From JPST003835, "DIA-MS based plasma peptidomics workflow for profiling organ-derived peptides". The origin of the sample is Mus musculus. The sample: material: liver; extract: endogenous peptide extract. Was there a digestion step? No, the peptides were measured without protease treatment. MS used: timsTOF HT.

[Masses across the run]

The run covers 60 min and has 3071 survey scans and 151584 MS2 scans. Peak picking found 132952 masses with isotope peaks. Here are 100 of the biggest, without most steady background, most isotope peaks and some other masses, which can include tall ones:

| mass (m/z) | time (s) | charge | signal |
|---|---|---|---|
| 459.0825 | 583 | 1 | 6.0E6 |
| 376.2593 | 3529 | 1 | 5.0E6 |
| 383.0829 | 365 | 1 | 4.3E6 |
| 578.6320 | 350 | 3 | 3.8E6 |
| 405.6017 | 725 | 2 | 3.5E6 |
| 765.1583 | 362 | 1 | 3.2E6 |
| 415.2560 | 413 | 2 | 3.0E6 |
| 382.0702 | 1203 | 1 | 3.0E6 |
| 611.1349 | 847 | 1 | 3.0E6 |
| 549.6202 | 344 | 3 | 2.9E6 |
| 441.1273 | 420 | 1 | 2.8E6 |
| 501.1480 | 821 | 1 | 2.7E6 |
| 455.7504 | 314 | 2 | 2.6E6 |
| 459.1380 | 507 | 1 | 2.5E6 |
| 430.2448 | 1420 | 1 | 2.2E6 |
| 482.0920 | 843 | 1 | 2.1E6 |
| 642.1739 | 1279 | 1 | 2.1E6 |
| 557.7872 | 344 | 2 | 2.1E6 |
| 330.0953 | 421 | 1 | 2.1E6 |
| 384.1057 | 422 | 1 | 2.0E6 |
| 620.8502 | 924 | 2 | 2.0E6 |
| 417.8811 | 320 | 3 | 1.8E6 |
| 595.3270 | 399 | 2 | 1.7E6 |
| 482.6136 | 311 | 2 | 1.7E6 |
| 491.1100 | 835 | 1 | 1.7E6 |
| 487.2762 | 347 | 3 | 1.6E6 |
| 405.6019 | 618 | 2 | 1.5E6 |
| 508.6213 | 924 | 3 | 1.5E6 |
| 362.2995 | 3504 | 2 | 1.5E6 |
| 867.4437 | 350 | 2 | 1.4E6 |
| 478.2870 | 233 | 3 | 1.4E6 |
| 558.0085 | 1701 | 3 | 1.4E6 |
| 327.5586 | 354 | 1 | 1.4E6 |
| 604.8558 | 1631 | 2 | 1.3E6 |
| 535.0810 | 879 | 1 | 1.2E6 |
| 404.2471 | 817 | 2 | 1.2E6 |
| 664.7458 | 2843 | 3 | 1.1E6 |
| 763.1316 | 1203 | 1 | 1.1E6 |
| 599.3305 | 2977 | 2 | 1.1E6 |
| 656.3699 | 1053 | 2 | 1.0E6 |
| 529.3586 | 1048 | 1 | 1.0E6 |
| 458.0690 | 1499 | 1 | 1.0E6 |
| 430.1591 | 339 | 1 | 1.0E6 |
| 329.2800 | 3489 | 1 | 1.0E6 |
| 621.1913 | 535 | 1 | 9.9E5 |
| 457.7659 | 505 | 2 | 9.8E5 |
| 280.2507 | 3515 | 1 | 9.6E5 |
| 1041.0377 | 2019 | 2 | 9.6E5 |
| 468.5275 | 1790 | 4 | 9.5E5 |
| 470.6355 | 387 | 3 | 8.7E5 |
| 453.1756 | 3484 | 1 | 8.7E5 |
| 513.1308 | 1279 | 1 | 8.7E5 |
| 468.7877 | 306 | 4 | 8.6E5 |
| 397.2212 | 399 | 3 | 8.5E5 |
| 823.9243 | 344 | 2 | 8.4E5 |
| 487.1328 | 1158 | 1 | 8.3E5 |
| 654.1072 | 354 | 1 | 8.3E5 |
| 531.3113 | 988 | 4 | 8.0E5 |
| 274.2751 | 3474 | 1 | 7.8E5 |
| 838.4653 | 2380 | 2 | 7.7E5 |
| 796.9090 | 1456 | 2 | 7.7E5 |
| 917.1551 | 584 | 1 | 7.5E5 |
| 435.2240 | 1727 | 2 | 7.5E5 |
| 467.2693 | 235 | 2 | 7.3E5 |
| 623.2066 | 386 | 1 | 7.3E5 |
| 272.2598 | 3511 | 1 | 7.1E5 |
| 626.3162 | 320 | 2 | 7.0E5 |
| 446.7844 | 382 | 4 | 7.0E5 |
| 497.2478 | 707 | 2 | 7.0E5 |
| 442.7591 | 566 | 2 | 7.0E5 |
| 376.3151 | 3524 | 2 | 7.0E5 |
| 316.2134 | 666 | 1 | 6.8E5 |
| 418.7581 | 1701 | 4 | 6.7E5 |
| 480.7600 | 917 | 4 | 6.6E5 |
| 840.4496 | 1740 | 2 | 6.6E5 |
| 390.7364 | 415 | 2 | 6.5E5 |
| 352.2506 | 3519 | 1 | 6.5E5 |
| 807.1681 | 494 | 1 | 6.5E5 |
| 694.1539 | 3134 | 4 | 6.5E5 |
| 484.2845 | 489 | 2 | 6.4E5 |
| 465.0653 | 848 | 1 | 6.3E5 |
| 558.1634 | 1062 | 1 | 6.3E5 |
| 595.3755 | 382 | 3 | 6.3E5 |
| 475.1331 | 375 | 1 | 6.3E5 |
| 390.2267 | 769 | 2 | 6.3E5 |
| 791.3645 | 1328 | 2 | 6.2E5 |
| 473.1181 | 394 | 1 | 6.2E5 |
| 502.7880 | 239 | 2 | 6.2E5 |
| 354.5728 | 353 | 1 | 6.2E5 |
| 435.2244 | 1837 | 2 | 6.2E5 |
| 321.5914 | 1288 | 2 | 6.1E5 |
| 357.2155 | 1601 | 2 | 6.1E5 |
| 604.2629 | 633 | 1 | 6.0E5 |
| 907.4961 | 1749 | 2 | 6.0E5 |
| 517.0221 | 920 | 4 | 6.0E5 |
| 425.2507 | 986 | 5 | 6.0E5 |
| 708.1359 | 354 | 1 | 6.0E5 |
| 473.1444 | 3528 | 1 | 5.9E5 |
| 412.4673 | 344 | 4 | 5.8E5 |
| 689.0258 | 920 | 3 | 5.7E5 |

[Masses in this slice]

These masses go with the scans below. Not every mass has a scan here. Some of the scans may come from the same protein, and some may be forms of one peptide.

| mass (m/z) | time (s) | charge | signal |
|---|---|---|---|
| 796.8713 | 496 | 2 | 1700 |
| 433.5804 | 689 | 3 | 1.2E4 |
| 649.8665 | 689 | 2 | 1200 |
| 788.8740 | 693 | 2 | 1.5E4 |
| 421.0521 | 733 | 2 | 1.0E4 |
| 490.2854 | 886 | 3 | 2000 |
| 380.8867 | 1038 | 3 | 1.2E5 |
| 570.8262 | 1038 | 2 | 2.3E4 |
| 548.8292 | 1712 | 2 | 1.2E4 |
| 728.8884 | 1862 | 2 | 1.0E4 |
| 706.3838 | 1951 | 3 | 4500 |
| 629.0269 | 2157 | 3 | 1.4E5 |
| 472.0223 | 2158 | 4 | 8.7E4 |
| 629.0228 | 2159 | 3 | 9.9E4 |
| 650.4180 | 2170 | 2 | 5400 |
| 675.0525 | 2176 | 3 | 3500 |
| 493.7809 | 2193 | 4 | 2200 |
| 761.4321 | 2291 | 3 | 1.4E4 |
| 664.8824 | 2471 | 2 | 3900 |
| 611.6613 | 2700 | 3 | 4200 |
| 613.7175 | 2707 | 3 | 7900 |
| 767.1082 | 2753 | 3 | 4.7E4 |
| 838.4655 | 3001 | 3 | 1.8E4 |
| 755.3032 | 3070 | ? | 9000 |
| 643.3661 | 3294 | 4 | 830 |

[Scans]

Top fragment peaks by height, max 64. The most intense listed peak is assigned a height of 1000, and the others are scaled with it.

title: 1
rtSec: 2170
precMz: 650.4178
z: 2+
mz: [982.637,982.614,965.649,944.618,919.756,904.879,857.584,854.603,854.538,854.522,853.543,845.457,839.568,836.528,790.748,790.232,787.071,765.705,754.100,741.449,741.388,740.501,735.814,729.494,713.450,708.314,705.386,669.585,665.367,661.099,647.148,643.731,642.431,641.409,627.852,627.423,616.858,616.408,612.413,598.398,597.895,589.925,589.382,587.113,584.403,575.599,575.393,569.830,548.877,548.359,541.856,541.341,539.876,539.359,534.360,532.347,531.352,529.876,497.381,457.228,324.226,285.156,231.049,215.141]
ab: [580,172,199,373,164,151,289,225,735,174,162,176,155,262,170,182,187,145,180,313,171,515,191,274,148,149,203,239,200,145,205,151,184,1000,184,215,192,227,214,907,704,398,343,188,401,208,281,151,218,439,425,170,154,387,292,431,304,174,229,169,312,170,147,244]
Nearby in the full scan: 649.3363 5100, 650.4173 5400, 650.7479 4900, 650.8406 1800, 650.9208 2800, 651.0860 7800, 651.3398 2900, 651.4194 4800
Annotated peaks:
- 729.494: y(7)
- 857.584: y(8) +K
- 944.618: y(9) +S
- 741.449: b(7)
- 854.538: b(8) +I
- 982.637: b(9) +K
- 548.359: b(10)^2+ +L
- 597.895: b(11)^2+ +V
- 839.568: y(8)-H2O
- 836.528: b(8)-H2O
- 539.359: b(10)-H2O^2+
- 589.382: b(11)-NH3^2+
- 215.141: a(2)
- 641.409: parent-H2O^2+
- 598.398: b(11)^2+ M+1
Candidate peptides:
* ELLSKGLIKLVS, probability 0.99
From: Small ribosomal subunit protein eS25 (Rps25, P62852)

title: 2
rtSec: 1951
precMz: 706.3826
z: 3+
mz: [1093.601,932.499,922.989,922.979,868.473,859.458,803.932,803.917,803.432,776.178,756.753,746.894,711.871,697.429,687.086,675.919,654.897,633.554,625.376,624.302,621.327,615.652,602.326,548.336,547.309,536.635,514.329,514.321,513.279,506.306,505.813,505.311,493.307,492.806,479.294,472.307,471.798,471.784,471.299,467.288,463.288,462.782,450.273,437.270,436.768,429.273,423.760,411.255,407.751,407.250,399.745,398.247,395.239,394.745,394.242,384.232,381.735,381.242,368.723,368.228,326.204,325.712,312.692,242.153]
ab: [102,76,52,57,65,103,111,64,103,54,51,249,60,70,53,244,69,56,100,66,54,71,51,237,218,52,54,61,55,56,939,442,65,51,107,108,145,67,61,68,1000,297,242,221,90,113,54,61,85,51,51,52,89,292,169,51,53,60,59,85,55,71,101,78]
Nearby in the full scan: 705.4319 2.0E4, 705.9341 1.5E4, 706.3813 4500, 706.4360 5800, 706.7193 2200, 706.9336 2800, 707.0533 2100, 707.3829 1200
Annotated peaks:
- 312.692: y(5)^2+
- 1093.601: y(10)
- 547.309: y(10)^2+
- 746.894: y(14)^2+
- 803.432: y(15)^2+ +L
- 384.232: b(4)
- 625.376: b(6) +QL
- 602.326: y(11)-H2O^2+
- 922.979: y(17)-NH3^2+
- 859.458: b(17)-H2O^2+
- 803.932: y(15)^2+ M+1
Candidate peptides:
* AAIQQLAEAQPEATAKNLLH, probability 0.90
From: Stalled ribosome sensor GCN1 (Gcn1, E9PVA8)

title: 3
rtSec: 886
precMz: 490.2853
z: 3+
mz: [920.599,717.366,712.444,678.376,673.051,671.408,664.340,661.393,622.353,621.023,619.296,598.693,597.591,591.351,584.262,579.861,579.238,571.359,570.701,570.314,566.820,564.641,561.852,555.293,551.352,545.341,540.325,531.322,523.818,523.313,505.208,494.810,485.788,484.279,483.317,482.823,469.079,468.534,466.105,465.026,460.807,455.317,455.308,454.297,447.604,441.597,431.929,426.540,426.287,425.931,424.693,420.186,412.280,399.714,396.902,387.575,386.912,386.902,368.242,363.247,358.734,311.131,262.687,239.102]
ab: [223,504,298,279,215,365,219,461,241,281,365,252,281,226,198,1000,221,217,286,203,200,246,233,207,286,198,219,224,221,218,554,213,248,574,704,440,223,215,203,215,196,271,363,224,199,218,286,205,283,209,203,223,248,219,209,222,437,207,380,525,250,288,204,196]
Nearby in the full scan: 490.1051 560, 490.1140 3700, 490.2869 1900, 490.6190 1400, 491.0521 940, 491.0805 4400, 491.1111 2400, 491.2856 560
Annotated peaks:
- 311.131: y(2) +YE
- 505.208: y(4) +HG
- 717.366: y(6) +VL
- 678.376: y(12)^2+
- 455.308: b(4)
- 426.287: b(8)^2+
- 482.823: b(9)^2+ +L
- 551.352: b(10)^2+ +H
- 579.861: b(11)^2+ +G
- 661.393: b(12)^2+ +Y
- 399.714: y(7)-H2O^2+
- 571.359: b(11)-NH3^2+
- 484.279: parent-H2O^3+
Candidate peptides:
* LGRKPTVVLHGYE, probability 0.99
From: Cytochrome P450 2C37 (Cyp2c37, P56654) (or a close relative)

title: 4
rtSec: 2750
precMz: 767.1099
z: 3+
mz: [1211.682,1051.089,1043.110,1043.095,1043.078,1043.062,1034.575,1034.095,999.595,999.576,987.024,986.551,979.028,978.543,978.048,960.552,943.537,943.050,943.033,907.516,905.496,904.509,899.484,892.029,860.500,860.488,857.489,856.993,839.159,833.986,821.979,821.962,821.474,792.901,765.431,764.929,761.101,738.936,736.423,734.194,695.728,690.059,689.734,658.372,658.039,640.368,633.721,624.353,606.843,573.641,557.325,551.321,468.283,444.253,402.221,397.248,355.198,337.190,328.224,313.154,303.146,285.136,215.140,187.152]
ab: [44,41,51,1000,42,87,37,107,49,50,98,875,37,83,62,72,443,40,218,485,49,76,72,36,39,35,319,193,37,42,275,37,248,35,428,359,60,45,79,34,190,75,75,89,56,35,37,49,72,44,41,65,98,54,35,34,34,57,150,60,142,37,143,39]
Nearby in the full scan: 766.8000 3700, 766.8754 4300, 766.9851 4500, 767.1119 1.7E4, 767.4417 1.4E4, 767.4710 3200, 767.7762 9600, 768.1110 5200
Annotated peaks:
- 303.146: y(2) +HF
- 1211.682: y(10)
- 736.423: y(12)^2+ +FL
- 764.929: y(13)^2+ +G
- 821.474: y(14)^2+ +L
- 856.993: y(15)^2+ +A
- 907.516: y(16)^2+ +T
- 943.033: y(17)^2+ +A
- 986.551: y(18)^2+ +S
- 658.039: y(18)^3+
- 1043.095: y(19)^2+ +L
- 695.728: y(19)^3+
- 215.140: b(2) +TI
- 328.224: b(3) +L
- 658.372: b(7)
- 285.136: y(2)-H2O
- 978.048: y(18)-NH3^2+
- 1034.095: y(19)-H2O^2+
- 1034.575: y(19)-NH3^2+
- 397.248: b(4)-H2O
- 468.283: b(5)-H2O
- 640.368: b(7)-H2O
- 761.101: parent-H2O^3+
- 765.431: y(13)^2+ M+1
- 821.979: y(14)^2+ M+1
- 857.489: y(15)^2+ M+1
- 943.537: y(17)^2+ M+1
- 978.543: y(18)-NH3^2+ M+1
Candidate peptides:
* TILSATALGFLAHKRGLFVHF, probability 0.99
From: Amine oxidase [flavin-containing] B (Maob, Q8BW75)

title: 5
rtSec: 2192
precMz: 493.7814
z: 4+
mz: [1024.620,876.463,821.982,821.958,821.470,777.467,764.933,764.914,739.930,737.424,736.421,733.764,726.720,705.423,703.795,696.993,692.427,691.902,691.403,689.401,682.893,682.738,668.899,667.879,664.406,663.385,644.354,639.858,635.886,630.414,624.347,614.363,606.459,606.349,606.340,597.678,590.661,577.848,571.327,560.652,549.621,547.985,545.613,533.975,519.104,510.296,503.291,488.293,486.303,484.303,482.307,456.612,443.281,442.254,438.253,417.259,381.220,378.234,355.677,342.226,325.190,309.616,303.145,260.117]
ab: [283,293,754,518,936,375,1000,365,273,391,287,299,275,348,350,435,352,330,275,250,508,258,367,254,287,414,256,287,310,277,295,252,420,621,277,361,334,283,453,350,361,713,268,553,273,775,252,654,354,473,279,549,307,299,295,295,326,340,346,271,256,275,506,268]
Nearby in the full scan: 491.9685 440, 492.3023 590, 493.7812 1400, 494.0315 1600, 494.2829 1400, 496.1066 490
Compared with scan 4, this peptide measures about 327.21 Da lighter. Recurring here: that scan's y(2), y(12)^2+, y(13)^2+ and y(14)^2+.
Annotated peaks:
- 303.145: y(2) +HF
- 438.253: y(7)^2+
- 606.340: y(10)^2+ +AHK
- 442.254: y(11)^3+ +L
- 736.421: y(12)^2+ +F
- 764.933: y(13)^2+ +G
- 510.296: y(13)^3+
- 821.470: y(14)^2+ +L
- 547.985: y(14)^3+
- 342.226: int(KRG)
Candidate peptides:
* SATALGFLAHKRGLFVHF, probability 0.90
From: Amine oxidase [flavin-containing] B (Maob, Q8BW75)

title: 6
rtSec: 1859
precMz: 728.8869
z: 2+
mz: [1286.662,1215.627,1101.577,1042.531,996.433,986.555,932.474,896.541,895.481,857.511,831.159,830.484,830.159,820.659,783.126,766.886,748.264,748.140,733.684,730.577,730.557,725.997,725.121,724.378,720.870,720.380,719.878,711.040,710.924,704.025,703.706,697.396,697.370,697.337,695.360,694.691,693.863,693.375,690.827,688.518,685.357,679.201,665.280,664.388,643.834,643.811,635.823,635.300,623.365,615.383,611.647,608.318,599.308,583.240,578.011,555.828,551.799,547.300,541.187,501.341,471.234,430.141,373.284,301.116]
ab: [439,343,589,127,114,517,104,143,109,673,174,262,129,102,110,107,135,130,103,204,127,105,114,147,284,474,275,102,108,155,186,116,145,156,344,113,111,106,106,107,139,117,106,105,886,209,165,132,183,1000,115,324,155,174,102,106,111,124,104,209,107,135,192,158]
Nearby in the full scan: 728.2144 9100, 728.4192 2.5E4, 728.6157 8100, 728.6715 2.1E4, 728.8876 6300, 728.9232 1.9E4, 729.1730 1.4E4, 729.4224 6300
Annotated peaks:
- 373.284: y(3) +LLK
- 501.341: y(4) +Q
- 615.383: y(5) +N
- 857.511: y(7) +EL
- 986.555: y(8) +E
- 1101.577: y(9) +D
- 1215.627: y(10) +N
- 608.318: y(10)^2+
- 1286.662: y(11) +A
- 643.834: y(11)^2+
- 693.375: y(12)^2+ +V
- 599.308: y(10)-H2O^2+
- 583.240: b(6)-NH3
- 719.878: parent-H2O^2+
- 720.380: parent-NH3^2+
- 301.116: int(AND)
Candidate peptides:
* AVANDEELNQLLK, probability 0.99
From: Core histone macro-H2A.2 (Macroh2a2, Q8CCK0) (or a close relative)

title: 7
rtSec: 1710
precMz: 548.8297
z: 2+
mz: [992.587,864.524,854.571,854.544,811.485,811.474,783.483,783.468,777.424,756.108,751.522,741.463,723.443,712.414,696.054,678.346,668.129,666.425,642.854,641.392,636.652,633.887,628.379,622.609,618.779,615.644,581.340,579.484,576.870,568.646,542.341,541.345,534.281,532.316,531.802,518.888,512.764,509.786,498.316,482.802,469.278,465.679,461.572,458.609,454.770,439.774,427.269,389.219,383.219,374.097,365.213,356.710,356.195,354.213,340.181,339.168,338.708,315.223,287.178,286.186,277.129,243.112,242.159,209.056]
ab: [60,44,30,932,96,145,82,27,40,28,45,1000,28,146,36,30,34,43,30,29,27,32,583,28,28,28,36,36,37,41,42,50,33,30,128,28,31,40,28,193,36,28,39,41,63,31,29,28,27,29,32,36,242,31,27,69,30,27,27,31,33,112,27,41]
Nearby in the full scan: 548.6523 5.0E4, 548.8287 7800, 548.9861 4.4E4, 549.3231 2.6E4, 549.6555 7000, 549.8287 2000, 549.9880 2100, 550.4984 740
Annotated peaks:
- 541.345: y(5)
- 628.379: y(6) +S
- 741.463: y(7) +I
- 854.544: y(8) +L
- 243.112: b(2) +NQ
- 356.195: b(3) +L
- 469.278: b(4) +I
- 712.414: b(6) +SR
- 356.710: b(6)^2+
- 811.474: b(7) +V
- 454.770: b(8)^2+ +P
- 723.443: y(7)-H2O
- 482.802: y(9)-H2O^2+
- 339.168: b(3)-NH3
- 783.483: a(7)
Candidate peptides:
* NQLISRVPLG, probability 0.99
From: Amine oxidase [flavin-containing] B (Maob, Q8BW75)

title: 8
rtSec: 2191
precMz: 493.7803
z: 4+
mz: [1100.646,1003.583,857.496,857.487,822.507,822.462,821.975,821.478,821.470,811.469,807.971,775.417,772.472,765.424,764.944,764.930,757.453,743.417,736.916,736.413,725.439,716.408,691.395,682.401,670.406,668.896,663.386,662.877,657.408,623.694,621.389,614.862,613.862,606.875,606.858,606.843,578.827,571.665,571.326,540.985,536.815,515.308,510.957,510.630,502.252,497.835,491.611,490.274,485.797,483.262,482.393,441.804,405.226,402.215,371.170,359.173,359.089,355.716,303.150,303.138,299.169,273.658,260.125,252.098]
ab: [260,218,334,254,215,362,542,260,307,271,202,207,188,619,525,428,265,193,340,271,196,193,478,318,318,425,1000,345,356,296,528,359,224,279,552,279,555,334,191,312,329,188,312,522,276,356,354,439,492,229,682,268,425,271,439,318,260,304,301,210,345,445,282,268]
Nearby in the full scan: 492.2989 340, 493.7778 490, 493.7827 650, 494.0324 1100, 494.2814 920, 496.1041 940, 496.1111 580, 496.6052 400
The same precursor as scan 5 and at about the same time. The peaks in common include that scan's y(2), y(12)^2+, y(13)^2+ and y(14)^2+.
Annotated peaks:
- 303.150: y(2) +HF
- 402.215: y(3) +V
- 1003.583: y(8)
- 662.877: y(11)^2+ +LAH
- 736.413: y(12)^2+ +F
- 764.930: y(13)^2+ +G
- 821.470: y(14)^2+ +L
- 571.665: y(15)^3+ +A
- 260.125: b(3) +SAT
- 483.262: b(6)-H2O
- 743.417: b(8)-H2O
- 736.916: y(12)^2+ M+1
- 821.975: y(14)^2+ M+1
Candidate peptides:
* SATALGFLAHKRGLFVHF, probability 0.90
From: Amine oxidase [flavin-containing] B (Maob, Q8BW75)

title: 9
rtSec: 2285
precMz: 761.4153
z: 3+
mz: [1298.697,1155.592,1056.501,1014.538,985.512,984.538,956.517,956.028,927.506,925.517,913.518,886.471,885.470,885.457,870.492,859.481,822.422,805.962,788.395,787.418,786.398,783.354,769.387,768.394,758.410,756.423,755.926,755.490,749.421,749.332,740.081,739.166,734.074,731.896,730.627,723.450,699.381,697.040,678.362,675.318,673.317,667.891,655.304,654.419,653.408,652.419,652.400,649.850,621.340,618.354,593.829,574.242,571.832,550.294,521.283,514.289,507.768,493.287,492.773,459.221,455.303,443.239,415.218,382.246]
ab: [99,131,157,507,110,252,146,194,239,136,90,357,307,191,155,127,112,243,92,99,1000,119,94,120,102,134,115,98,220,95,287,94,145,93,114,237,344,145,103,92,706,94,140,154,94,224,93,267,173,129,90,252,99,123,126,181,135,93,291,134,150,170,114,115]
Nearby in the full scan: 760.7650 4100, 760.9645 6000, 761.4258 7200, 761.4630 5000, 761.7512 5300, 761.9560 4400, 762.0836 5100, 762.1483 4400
Annotated peaks:
- 382.246: y(3) +LLH
- 652.419: y(6) +AAK
- 723.450: y(7) +A
- 870.492: y(8) +M[Oxidation]
- 927.506: y(9) +G
- 1014.538: y(10) +S
- 507.768: y(10)^2+
- 621.340: y(13)^2+ +GGI
- 1298.697: y(14) +G
- 649.850: y(14)^2+
- 699.381: y(15)^2+ +V
- 956.028: y(20)^2+
- 459.221: b(4)
- 574.242: b(5) +D
- 673.317: b(6) +V
- 786.398: b(7) +I
- 885.470: b(8) +V
- 443.239: b(8)^2+
- 984.538: b(9) +V
- 492.773: b(9)^2+
- 521.283: b(10)^2+ +G
- 1155.592: b(12) +GG
- 678.362: b(14)^2+ +IS
- 655.304: b(6)-H2O
- 768.394: b(7)-H2O
- 769.387: b(7)-NH3
- 758.410: a(7)
- 740.081: parent-CH4SO^3+
- 415.218: int(SDVI)
Candidate peptides:
* [Acetyl]-SNKSDVIVVGGGISGM[Oxidation]AAAKLLH, probability 0.99
From: Amine oxidase [flavin-containing] B (Maob, Q8BW75)

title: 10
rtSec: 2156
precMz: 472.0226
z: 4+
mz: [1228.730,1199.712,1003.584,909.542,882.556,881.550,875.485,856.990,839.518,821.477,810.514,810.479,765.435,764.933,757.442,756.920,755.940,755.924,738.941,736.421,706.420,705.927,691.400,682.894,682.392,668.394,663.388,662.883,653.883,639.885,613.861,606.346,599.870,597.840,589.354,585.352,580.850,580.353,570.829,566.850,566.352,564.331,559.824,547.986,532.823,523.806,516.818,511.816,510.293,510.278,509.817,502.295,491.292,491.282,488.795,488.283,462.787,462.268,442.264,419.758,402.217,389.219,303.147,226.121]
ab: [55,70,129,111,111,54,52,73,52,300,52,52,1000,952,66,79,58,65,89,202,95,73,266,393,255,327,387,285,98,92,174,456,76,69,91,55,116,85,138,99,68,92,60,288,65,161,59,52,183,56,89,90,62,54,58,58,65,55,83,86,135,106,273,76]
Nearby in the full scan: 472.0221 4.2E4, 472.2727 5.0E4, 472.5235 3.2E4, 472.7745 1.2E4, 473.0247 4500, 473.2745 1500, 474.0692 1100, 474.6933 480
Relative to scan 8, this peptide measures about 87.03 Da lighter. Recurring here: that scan's y(2), y(3), y(8), y(11)^2+, y(12)^2+, y(13)^2+ and y(14)^2+.
Annotated peaks:
- 303.147: y(2) +HF
- 402.217: y(3) +V
- 875.485: y(7)
- 1003.584: y(8) +K
- 502.295: y(8)^2+
- 570.829: y(9)^2+ +H
- 606.346: y(10)^2+ +A
- 662.883: y(11)^2+ +L
- 442.264: y(11)^3+
- 736.421: y(12)^2+ +F
- 491.282: y(12)^3+
- 764.933: y(13)^2+ +G
- 510.293: y(13)^3+
- 821.477: y(14)^2+ +L
- 547.986: y(14)^3+
- 856.990: y(15)^2+ +A
- 597.840: y(10)-NH3^2+
- 226.121: b(3)-H2O
- 389.219: int(ALGF)
- 663.388: y(11)^2+ M+1
- 765.435: y(13)^2+ M+1
Candidate peptides:
* ATALGFLAHKRGLFVHF, probability 0.99
From: Amine oxidase [flavin-containing] B (Maob, Q8BW75)

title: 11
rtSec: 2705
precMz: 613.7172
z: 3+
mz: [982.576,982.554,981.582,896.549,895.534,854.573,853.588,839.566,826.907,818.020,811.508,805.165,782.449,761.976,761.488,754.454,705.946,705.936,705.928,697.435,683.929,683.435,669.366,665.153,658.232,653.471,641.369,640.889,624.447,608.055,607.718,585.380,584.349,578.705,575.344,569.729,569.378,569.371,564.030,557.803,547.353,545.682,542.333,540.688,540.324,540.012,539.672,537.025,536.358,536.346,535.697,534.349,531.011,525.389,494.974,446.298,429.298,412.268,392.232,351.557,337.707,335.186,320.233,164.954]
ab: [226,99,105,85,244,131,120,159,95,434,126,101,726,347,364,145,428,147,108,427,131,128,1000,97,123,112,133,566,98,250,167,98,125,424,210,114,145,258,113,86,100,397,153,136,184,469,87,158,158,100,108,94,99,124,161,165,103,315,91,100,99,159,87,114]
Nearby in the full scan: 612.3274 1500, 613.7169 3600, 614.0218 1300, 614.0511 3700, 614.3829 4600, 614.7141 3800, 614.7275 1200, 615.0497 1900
Annotated peaks:
- 446.298: y(4)
- 429.298: y(8)^2+
- 412.268: b(4)
- 540.324: b(5) +Q
- 669.366: b(6) +E
- 335.186: b(6)^2+
- 782.449: b(7) +L
- 895.534: b(8) +L
- 982.576: b(9) +S
- 584.349: b(11)^2+ +KG
- 640.889: b(12)^2+ +L
- 697.435: b(13)^2+ +I
- 761.488: b(14)^2+ +K
- 818.020: b(15)^2+ +L
- 839.566: y(8)-H2O
- 705.928: y(13)-NH3^2+
- 761.976: y(14)-H2O^2+
- 575.344: b(11)-H2O^2+
- 754.454: a(7)
- 607.718: parent-H2O^3+
- 608.055: parent-NH3^3+
Candidate peptides:
* RAALQELLSKGLIKLVS, probability 0.99
From: Small ribosomal subunit protein eS25 (Rps25, P62852)

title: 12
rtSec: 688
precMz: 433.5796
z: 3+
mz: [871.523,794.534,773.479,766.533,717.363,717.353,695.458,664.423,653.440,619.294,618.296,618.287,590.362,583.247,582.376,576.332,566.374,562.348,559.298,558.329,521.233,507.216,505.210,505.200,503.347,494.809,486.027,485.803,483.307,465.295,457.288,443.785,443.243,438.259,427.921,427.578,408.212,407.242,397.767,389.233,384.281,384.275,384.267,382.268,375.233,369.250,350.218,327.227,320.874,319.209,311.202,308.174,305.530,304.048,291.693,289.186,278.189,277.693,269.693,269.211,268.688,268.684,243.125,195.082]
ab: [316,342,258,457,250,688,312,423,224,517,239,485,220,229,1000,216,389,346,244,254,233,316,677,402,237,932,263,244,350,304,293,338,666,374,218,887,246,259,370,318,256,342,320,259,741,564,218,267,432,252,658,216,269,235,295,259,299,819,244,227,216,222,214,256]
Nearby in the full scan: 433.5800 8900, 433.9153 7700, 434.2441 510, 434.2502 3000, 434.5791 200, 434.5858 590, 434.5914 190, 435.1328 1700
Relative to scan 3, the neutral mass is about 170.12 Da lighter. The peaks in common include scan 3's y(4) and y(6). Moved by the same mass, divided by the ion's charge: that scan's b(9)^2+ to 397.767 (b(7)^2+ here), b(11)^2+ to 494.809 (b(9)^2+ here), b(12)^2+ to 576.332 (b(10)^2+ here).
Annotated peaks:
- 505.200: y(4)
- 618.287: y(5) +L
- 717.353: y(6) +V
- 483.307: b(4)
- 582.376: b(5) +V
- 291.693: b(5)^2+
- 794.534: b(7) +VL
- 397.767: b(7)^2+
- 494.809: b(9)^2+ +HG
- 576.332: b(10)^2+ +Y
- 465.295: b(4)-H2O
- 664.423: b(6)-NH3
- 457.288: b(8)-H2O^2+
- 485.803: b(9)-H2O^2+
- 766.533: a(7)
- 427.578: parent-H2O^3+
- 308.174: int(LHG)
- 350.218: int(VLH)
- 407.242: int(VLHG)
Candidate peptides:
* RKPTVVLHGYE, probability 0.99
From: Cytochrome P450 2C37 (Cyp2c37, P56654) (or a close relative)

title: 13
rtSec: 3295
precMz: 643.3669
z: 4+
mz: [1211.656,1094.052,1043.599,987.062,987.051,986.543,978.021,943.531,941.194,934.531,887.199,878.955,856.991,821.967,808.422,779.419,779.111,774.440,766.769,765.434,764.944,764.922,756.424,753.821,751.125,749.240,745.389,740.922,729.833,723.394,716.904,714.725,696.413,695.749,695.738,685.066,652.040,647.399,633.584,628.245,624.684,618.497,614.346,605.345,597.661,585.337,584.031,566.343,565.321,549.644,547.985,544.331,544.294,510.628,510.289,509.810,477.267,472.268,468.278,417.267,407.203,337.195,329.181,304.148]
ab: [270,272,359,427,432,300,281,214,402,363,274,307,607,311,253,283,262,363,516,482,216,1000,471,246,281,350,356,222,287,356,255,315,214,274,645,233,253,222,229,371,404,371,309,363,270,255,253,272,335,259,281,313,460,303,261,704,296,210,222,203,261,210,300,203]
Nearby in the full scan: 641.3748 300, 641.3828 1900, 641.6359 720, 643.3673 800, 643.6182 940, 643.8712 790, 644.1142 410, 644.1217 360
Against scan 4, the neutral mass is about 271.13 Da heavier. Recurring here: scan 4's y(10), y(13)^2+, y(15)^2+, y(18)^2+ and y(19)^3+.
Annotated peaks:
- 1211.656: y(10)
- 764.922: y(13)^2+ +GFL
- 510.289: y(13)^3+
- 547.985: y(14)^3+ +L
- 856.991: y(15)^2+ +A
- 605.345: y(16)^3+ +T
- 986.543: y(18)^2+ +SA
- 695.738: y(19)^3+ +L
- 756.424: y(13)-NH3^2+
- 934.531: y(17)-NH3^2+
- 978.021: y(18)-NH3^2+
- 468.278: b(5)-H2O
- 510.628: y(13)^3+ M+1
- 987.051: y(18)^2+ M+1
Candidate peptides:
* GLTTILSATALGFLAHKRGLFVHF, probability 0.90
From: Amine oxidase [flavin-containing] B (Maob, Q8BW75)

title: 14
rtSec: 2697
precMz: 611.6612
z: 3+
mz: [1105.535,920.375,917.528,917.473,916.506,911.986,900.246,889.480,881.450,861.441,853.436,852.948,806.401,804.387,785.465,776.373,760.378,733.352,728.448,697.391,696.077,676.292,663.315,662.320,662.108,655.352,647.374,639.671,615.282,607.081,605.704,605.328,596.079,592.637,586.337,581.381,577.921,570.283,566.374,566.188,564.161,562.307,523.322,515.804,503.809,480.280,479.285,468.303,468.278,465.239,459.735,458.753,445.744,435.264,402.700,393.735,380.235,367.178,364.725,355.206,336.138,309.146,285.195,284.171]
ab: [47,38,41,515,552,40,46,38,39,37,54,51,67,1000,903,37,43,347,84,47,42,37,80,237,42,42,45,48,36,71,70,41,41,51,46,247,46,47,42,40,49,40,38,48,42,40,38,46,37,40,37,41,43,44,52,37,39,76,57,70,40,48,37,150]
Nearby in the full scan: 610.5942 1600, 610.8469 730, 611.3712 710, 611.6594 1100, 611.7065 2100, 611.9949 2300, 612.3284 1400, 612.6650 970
Annotated peaks:
- 284.171: y(2) +HK
- 355.206: y(3) +A
- 581.381: y(5) +IL
- 728.448: y(6) +F
- 364.725: y(6)^2+
- 785.465: y(7) +G
- 916.506: y(8) +M
- 458.753: y(8)^2+
- 586.337: y(11)^2+ +AAI
- 852.948: y(16)^2+
- 662.320: b(6)
- 733.352: b(7) +A
- 367.178: b(7)^2+
- 804.387: b(8) +A
- 402.700: b(8)^2+
- 917.473: b(9) +I
- 1105.535: b(11) +MG
- 889.480: a(9)
- 336.138: int(MGF)
Candidate peptides:
* KPDGTYAAIMGFILAHK, probability 0.99
From: Amine oxidase [flavin-containing] B (Maob, Q8BW75)

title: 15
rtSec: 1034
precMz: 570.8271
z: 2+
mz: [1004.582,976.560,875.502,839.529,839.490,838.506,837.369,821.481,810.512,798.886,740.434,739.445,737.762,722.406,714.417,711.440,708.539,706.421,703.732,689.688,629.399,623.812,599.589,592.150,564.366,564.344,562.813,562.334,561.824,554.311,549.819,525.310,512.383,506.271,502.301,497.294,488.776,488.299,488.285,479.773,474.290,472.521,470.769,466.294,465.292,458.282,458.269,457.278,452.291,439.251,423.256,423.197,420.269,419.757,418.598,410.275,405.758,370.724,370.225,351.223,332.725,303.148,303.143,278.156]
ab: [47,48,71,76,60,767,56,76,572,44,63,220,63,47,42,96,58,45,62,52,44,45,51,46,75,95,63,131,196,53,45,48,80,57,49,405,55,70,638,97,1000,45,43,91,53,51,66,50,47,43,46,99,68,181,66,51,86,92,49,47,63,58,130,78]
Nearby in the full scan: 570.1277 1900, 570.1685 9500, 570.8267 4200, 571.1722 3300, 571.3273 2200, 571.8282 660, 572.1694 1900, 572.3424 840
Compared with scan 10, the neutral mass is about 744.42 Da lighter. Recurring here: that scan's y(2), y(7) and y(8)^2+.
Annotated peaks:
- 303.143: y(2) +HF
- 875.502: y(7)
- 502.301: y(8)^2+ +K
- 739.445: b(6)
- 370.225: b(6)^2+
- 838.506: b(7) +V
- 419.757: b(7)^2+
- 488.285: b(8)^2+ +H
- 722.406: b(6)-NH3
- 821.481: b(7)-NH3
- 479.773: b(8)-NH3^2+
- 711.440: a(6)
- 810.512: a(7)
- 561.824: parent-H2O^2+
Candidate peptides:
* HKRGLFVHF, probability 0.99
From: Amine oxidase [flavin-containing] B (Maob, Q8BW75)

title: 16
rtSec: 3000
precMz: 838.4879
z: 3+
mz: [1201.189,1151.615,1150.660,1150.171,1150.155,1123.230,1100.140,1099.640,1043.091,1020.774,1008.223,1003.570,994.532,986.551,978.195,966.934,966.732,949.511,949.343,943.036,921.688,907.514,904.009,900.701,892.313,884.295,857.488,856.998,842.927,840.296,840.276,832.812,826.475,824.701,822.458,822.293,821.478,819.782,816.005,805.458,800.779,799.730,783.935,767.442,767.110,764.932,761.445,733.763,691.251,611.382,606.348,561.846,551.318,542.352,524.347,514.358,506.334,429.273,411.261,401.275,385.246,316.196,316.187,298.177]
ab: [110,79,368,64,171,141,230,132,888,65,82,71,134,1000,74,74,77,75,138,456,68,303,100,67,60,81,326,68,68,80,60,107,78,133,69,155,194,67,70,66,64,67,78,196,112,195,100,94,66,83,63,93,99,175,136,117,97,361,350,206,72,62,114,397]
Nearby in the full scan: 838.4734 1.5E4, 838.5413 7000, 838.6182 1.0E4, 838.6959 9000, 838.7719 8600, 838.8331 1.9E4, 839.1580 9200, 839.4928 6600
Compared with scan 13, this peptide measures about 57.00 Da lighter. Shared peaks include that scan's y(13)^2+, y(15)^2+ and y(18)^2+.
Annotated peaks:
- 1003.570: y(8)
- 606.348: y(10)^2+ +AH
- 764.932: y(13)^2+ +GFL
- 821.478: y(14)^2+ +L
- 856.998: y(15)^2+ +A
- 907.514: y(16)^2+ +T
- 943.036: y(17)^2+ +A
- 986.551: y(18)^2+ +S
- 1043.091: y(19)^2+ +L
- 1099.640: y(20)^2+ +I
- 1150.155: y(21)^2+ +T
- 767.110: y(21)^3+
- 316.187: b(3) +LTT
- 429.273: b(4) +I
- 542.352: b(5) +L
- 298.177: b(3)-H2O
- 411.261: b(4)-H2O
- 524.347: b(5)-H2O
- 611.382: b(6)-H2O
- 401.275: a(4)
- 514.358: a(5)
- 832.812: parent-NH3^3+
- 385.246: int(ILSA)
- 767.442: y(21)^3+ M+1
- 1100.140: y(20)^2+ M+1
- 1150.660: y(21)^2+ M+1
Candidate peptides:
* LTTILSATALGFLAHKRGLFVHF, probability 0.99
From: Amine oxidase [flavin-containing] B (Maob, Q8BW75)

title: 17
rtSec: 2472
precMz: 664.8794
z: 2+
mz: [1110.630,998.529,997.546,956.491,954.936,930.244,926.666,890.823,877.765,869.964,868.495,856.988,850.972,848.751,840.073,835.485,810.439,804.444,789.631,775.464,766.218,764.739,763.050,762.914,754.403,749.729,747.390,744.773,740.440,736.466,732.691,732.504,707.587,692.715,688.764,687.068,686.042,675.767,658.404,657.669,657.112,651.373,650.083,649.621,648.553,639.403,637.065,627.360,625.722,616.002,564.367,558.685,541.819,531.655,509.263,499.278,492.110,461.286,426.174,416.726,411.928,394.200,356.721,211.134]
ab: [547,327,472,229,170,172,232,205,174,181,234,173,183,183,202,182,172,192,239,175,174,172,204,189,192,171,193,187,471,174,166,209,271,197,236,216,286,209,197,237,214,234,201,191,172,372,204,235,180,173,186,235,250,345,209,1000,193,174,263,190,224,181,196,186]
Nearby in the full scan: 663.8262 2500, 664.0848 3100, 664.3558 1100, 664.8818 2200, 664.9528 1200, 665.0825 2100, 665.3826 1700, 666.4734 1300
Annotated peaks:
- 627.360: b(7)
- 740.440: b(8) +L
- 868.495: b(9) +Q
- 997.546: b(10) +E
- 499.278: b(10)^2+
- 1110.630: b(11) +L
Candidate peptides:
* GSLARAALQELLS, probability 0.90
From: Small ribosomal subunit protein eS25 (Rps25, P62852)

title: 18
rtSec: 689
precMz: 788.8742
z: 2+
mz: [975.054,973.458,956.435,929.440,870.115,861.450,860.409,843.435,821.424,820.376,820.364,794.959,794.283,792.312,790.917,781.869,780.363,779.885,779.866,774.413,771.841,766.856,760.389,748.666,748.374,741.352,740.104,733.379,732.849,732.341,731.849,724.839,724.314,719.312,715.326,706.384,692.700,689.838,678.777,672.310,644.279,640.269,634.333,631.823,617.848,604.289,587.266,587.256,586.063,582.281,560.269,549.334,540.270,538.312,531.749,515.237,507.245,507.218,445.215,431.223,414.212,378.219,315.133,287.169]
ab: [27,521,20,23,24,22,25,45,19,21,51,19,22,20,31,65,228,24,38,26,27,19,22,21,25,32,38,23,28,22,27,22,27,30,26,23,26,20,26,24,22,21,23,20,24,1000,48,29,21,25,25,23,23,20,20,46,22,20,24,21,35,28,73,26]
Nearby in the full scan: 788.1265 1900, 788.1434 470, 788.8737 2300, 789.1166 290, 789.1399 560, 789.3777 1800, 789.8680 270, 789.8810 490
Annotated peaks:
- 604.289: y(5)
- 719.312: y(6) +D
- 820.364: y(7) +T
- 531.749: y(9)^2+ +NK
- 582.281: y(10)^2+ +T
- 631.823: y(11)^2+ +V
- 732.341: y(13)^2+ +SN
- 315.133: b(3) +[Acetyl]-ASN
- 515.237: b(5) +VT
- 973.458: b(9)
- 587.256: y(5)-NH3
- 956.435: b(9)-NH3
- 779.866: parent-H2O^2+
- 780.363: parent-NH3^2+
- 732.849: y(13)^2+ M+1
Candidate peptides:
* [Acetyl]-ASNVTNKTDPRSMN, probability 0.99
From: Heterogeneous nuclear ribonucleoproteins C1/C2 (Hnrnpc, Q9Z204)

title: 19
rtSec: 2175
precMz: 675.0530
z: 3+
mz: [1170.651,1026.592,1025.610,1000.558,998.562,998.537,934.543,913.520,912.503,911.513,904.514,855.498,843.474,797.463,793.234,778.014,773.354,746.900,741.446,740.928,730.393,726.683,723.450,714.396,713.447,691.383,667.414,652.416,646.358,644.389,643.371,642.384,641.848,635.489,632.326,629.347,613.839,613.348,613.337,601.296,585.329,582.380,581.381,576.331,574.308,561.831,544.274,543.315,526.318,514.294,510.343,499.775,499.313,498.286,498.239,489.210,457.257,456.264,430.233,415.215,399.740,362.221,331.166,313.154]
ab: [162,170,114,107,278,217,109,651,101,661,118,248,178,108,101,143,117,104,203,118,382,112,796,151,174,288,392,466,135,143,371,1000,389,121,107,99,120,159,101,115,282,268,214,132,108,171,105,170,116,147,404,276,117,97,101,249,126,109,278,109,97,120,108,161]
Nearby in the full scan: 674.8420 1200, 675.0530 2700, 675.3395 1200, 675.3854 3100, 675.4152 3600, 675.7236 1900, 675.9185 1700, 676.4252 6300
Annotated peaks:
- 510.343: y(4)
- 581.381: y(5) +A
- 652.416: y(6) +A
- 723.450: y(7) +A
- 911.513: y(9) +GM
- 456.264: y(9)^2+
- 998.537: y(10) +S
- 499.775: y(10)^2+
- 613.337: y(13)^2+ +GGI
- 641.848: y(14)^2+ +G
- 691.383: y(15)^2+ +V
- 740.928: y(16)^2+ +V
- 797.463: y(17)^2+ +I
- 904.514: y(19)^2+ +DV
- 331.166: b(3) +KSD
- 430.233: b(4) +V
- 543.315: b(5) +I
- 642.384: b(6) +V
- 741.446: b(7) +V
- 399.740: b(8)^2+ +G
- 855.498: b(9) +G
- 912.503: b(10) +G
- 1025.610: b(11) +I
- 585.329: b(13)^2+ +SG
- 934.543: b(20)^2+
- 313.154: b(3)-H2O
- 362.221: b(7)-H2O^2+
- 576.331: b(13)-H2O^2+
- 613.839: y(13)^2+ M+1
Candidate peptides:
* KSDVIVVGGGISGMAAAKLLH, probability 0.99
From: Amine oxidase [flavin-containing] B (Maob, Q8BW75)

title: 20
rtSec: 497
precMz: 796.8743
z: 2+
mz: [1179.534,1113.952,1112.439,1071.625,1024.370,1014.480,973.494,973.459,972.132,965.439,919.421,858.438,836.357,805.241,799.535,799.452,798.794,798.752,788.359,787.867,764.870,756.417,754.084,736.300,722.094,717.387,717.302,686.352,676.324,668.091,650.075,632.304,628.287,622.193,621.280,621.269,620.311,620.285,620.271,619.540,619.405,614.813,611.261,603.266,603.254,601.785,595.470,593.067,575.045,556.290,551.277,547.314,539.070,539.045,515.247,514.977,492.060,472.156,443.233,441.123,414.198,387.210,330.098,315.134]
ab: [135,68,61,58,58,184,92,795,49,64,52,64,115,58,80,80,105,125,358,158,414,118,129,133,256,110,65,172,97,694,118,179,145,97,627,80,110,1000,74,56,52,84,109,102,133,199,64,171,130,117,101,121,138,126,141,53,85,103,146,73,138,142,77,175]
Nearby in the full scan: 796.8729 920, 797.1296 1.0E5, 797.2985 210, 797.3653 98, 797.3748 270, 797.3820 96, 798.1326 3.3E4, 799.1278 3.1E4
Against scan 18, the neutral mass is about 16.00 Da heavier. The peaks in common include that scan's b(3), b(5) and b(9). Shifted by that mass: that scan's y(5) to 620.285, y(7) to 836.357.
Annotated peaks:
- 620.285: y(5)
- 836.357: y(7) +TD
- 1179.534: y(10) +TNK
- 315.134: b(3) +[Acetyl]-ASN
- 414.198: b(4) +V
- 515.247: b(5) +T
- 858.438: b(8) +NKT
- 973.459: b(9) +D
- 603.254: y(5)-NH3
- 717.302: y(6)-H2O
- 764.870: parent-CH4SO^2+
- 787.867: parent-H2O^2+
- 788.359: parent-NH3^2+
Candidate peptides:
* [Acetyl]-ASNVTNKTDPRSM[Oxidation]N, probability 0.90
From: Heterogeneous nuclear ribonucleoproteins C1/C2 (Hnrnpc, Q9Z204)

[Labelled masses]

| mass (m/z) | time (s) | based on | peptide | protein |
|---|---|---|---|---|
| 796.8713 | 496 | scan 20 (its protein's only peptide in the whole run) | [Acetyl]-ASNVTNKTDPRSM[Oxidation]N | Hnrnpc (rests on one peptide) |
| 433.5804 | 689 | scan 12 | RKPTVVLHGYE | Cyp2c37 (or a close relative) |
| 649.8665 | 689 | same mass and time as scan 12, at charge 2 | RKPTVVLHGYE | Cyp2c37 (or a close relative) |
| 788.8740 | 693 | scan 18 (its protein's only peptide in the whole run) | [Acetyl]-ASNVTNKTDPRSMN | Hnrnpc (rests on one peptide) |
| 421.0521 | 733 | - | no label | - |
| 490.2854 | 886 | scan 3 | LGRKPTVVLHGYE | Cyp2c37 (or a close relative) |
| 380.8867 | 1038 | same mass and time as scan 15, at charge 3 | HKRGLFVHF | Maob |
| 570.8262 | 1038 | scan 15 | HKRGLFVHF | Maob |
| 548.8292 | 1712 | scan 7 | NQLISRVPLG | Maob |
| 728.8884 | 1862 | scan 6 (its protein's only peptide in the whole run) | AVANDEELNQLLK | Macroh2a2 (or a close relative) (rests on one peptide) |
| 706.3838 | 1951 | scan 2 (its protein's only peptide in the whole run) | AAIQQLAEAQPEATAKNLLH | Gcn1 (rests on one peptide) |
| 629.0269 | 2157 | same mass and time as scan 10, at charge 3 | ATALGFLAHKRGLFVHF | Maob |
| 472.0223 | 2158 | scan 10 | ATALGFLAHKRGLFVHF | Maob |
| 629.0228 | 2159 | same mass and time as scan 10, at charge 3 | ATALGFLAHKRGLFVHF | Maob |
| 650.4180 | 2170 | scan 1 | ELLSKGLIKLVS | Rps25 |
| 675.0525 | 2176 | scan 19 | KSDVIVVGGGISGMAAAKLLH | Maob |
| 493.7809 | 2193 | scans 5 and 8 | SATALGFLAHKRGLFVHF | Maob |
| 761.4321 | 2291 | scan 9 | [Acetyl]-SNKSDVIVVGGGISGM[Oxidation]AAAKLLH | Maob |
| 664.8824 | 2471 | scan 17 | GSLARAALQELLS | Rps25 |
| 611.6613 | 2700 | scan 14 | KPDGTYAAIMGFILAHK | Maob |
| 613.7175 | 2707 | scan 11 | RAALQELLSKGLIKLVS | Rps25 |
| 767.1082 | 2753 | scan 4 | TILSATALGFLAHKRGLFVHF | Maob |
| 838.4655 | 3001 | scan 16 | LTTILSATALGFLAHKRGLFVHF | Maob |
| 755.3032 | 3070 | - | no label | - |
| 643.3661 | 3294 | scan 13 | GLTTILSATALGFLAHKRGLFVHF | Maob |

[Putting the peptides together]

- Scans 1, 11 and 17: 3 peptides of Small ribosomal subunit protein eS25 (Rps25, P62852). These scans cover residues 81-101 of its 125 residues.
- Scans 3 and 12: 2 peptides of Cytochrome P450 2C37 (Cyp2c37, P56654). These scans cover residues 69-81 of its 490 residues. Each could also come from a close relative.
- Scans 4, 5, 7, 8, 9, 10, 13, 14, 15, 16 and 19: 10 peptides of Amine oxidase [flavin-containing] B (Maob, Q8BW75). These scans cover residues 2-24, 283-292, 332-348 and 497-520 of its 520 residues.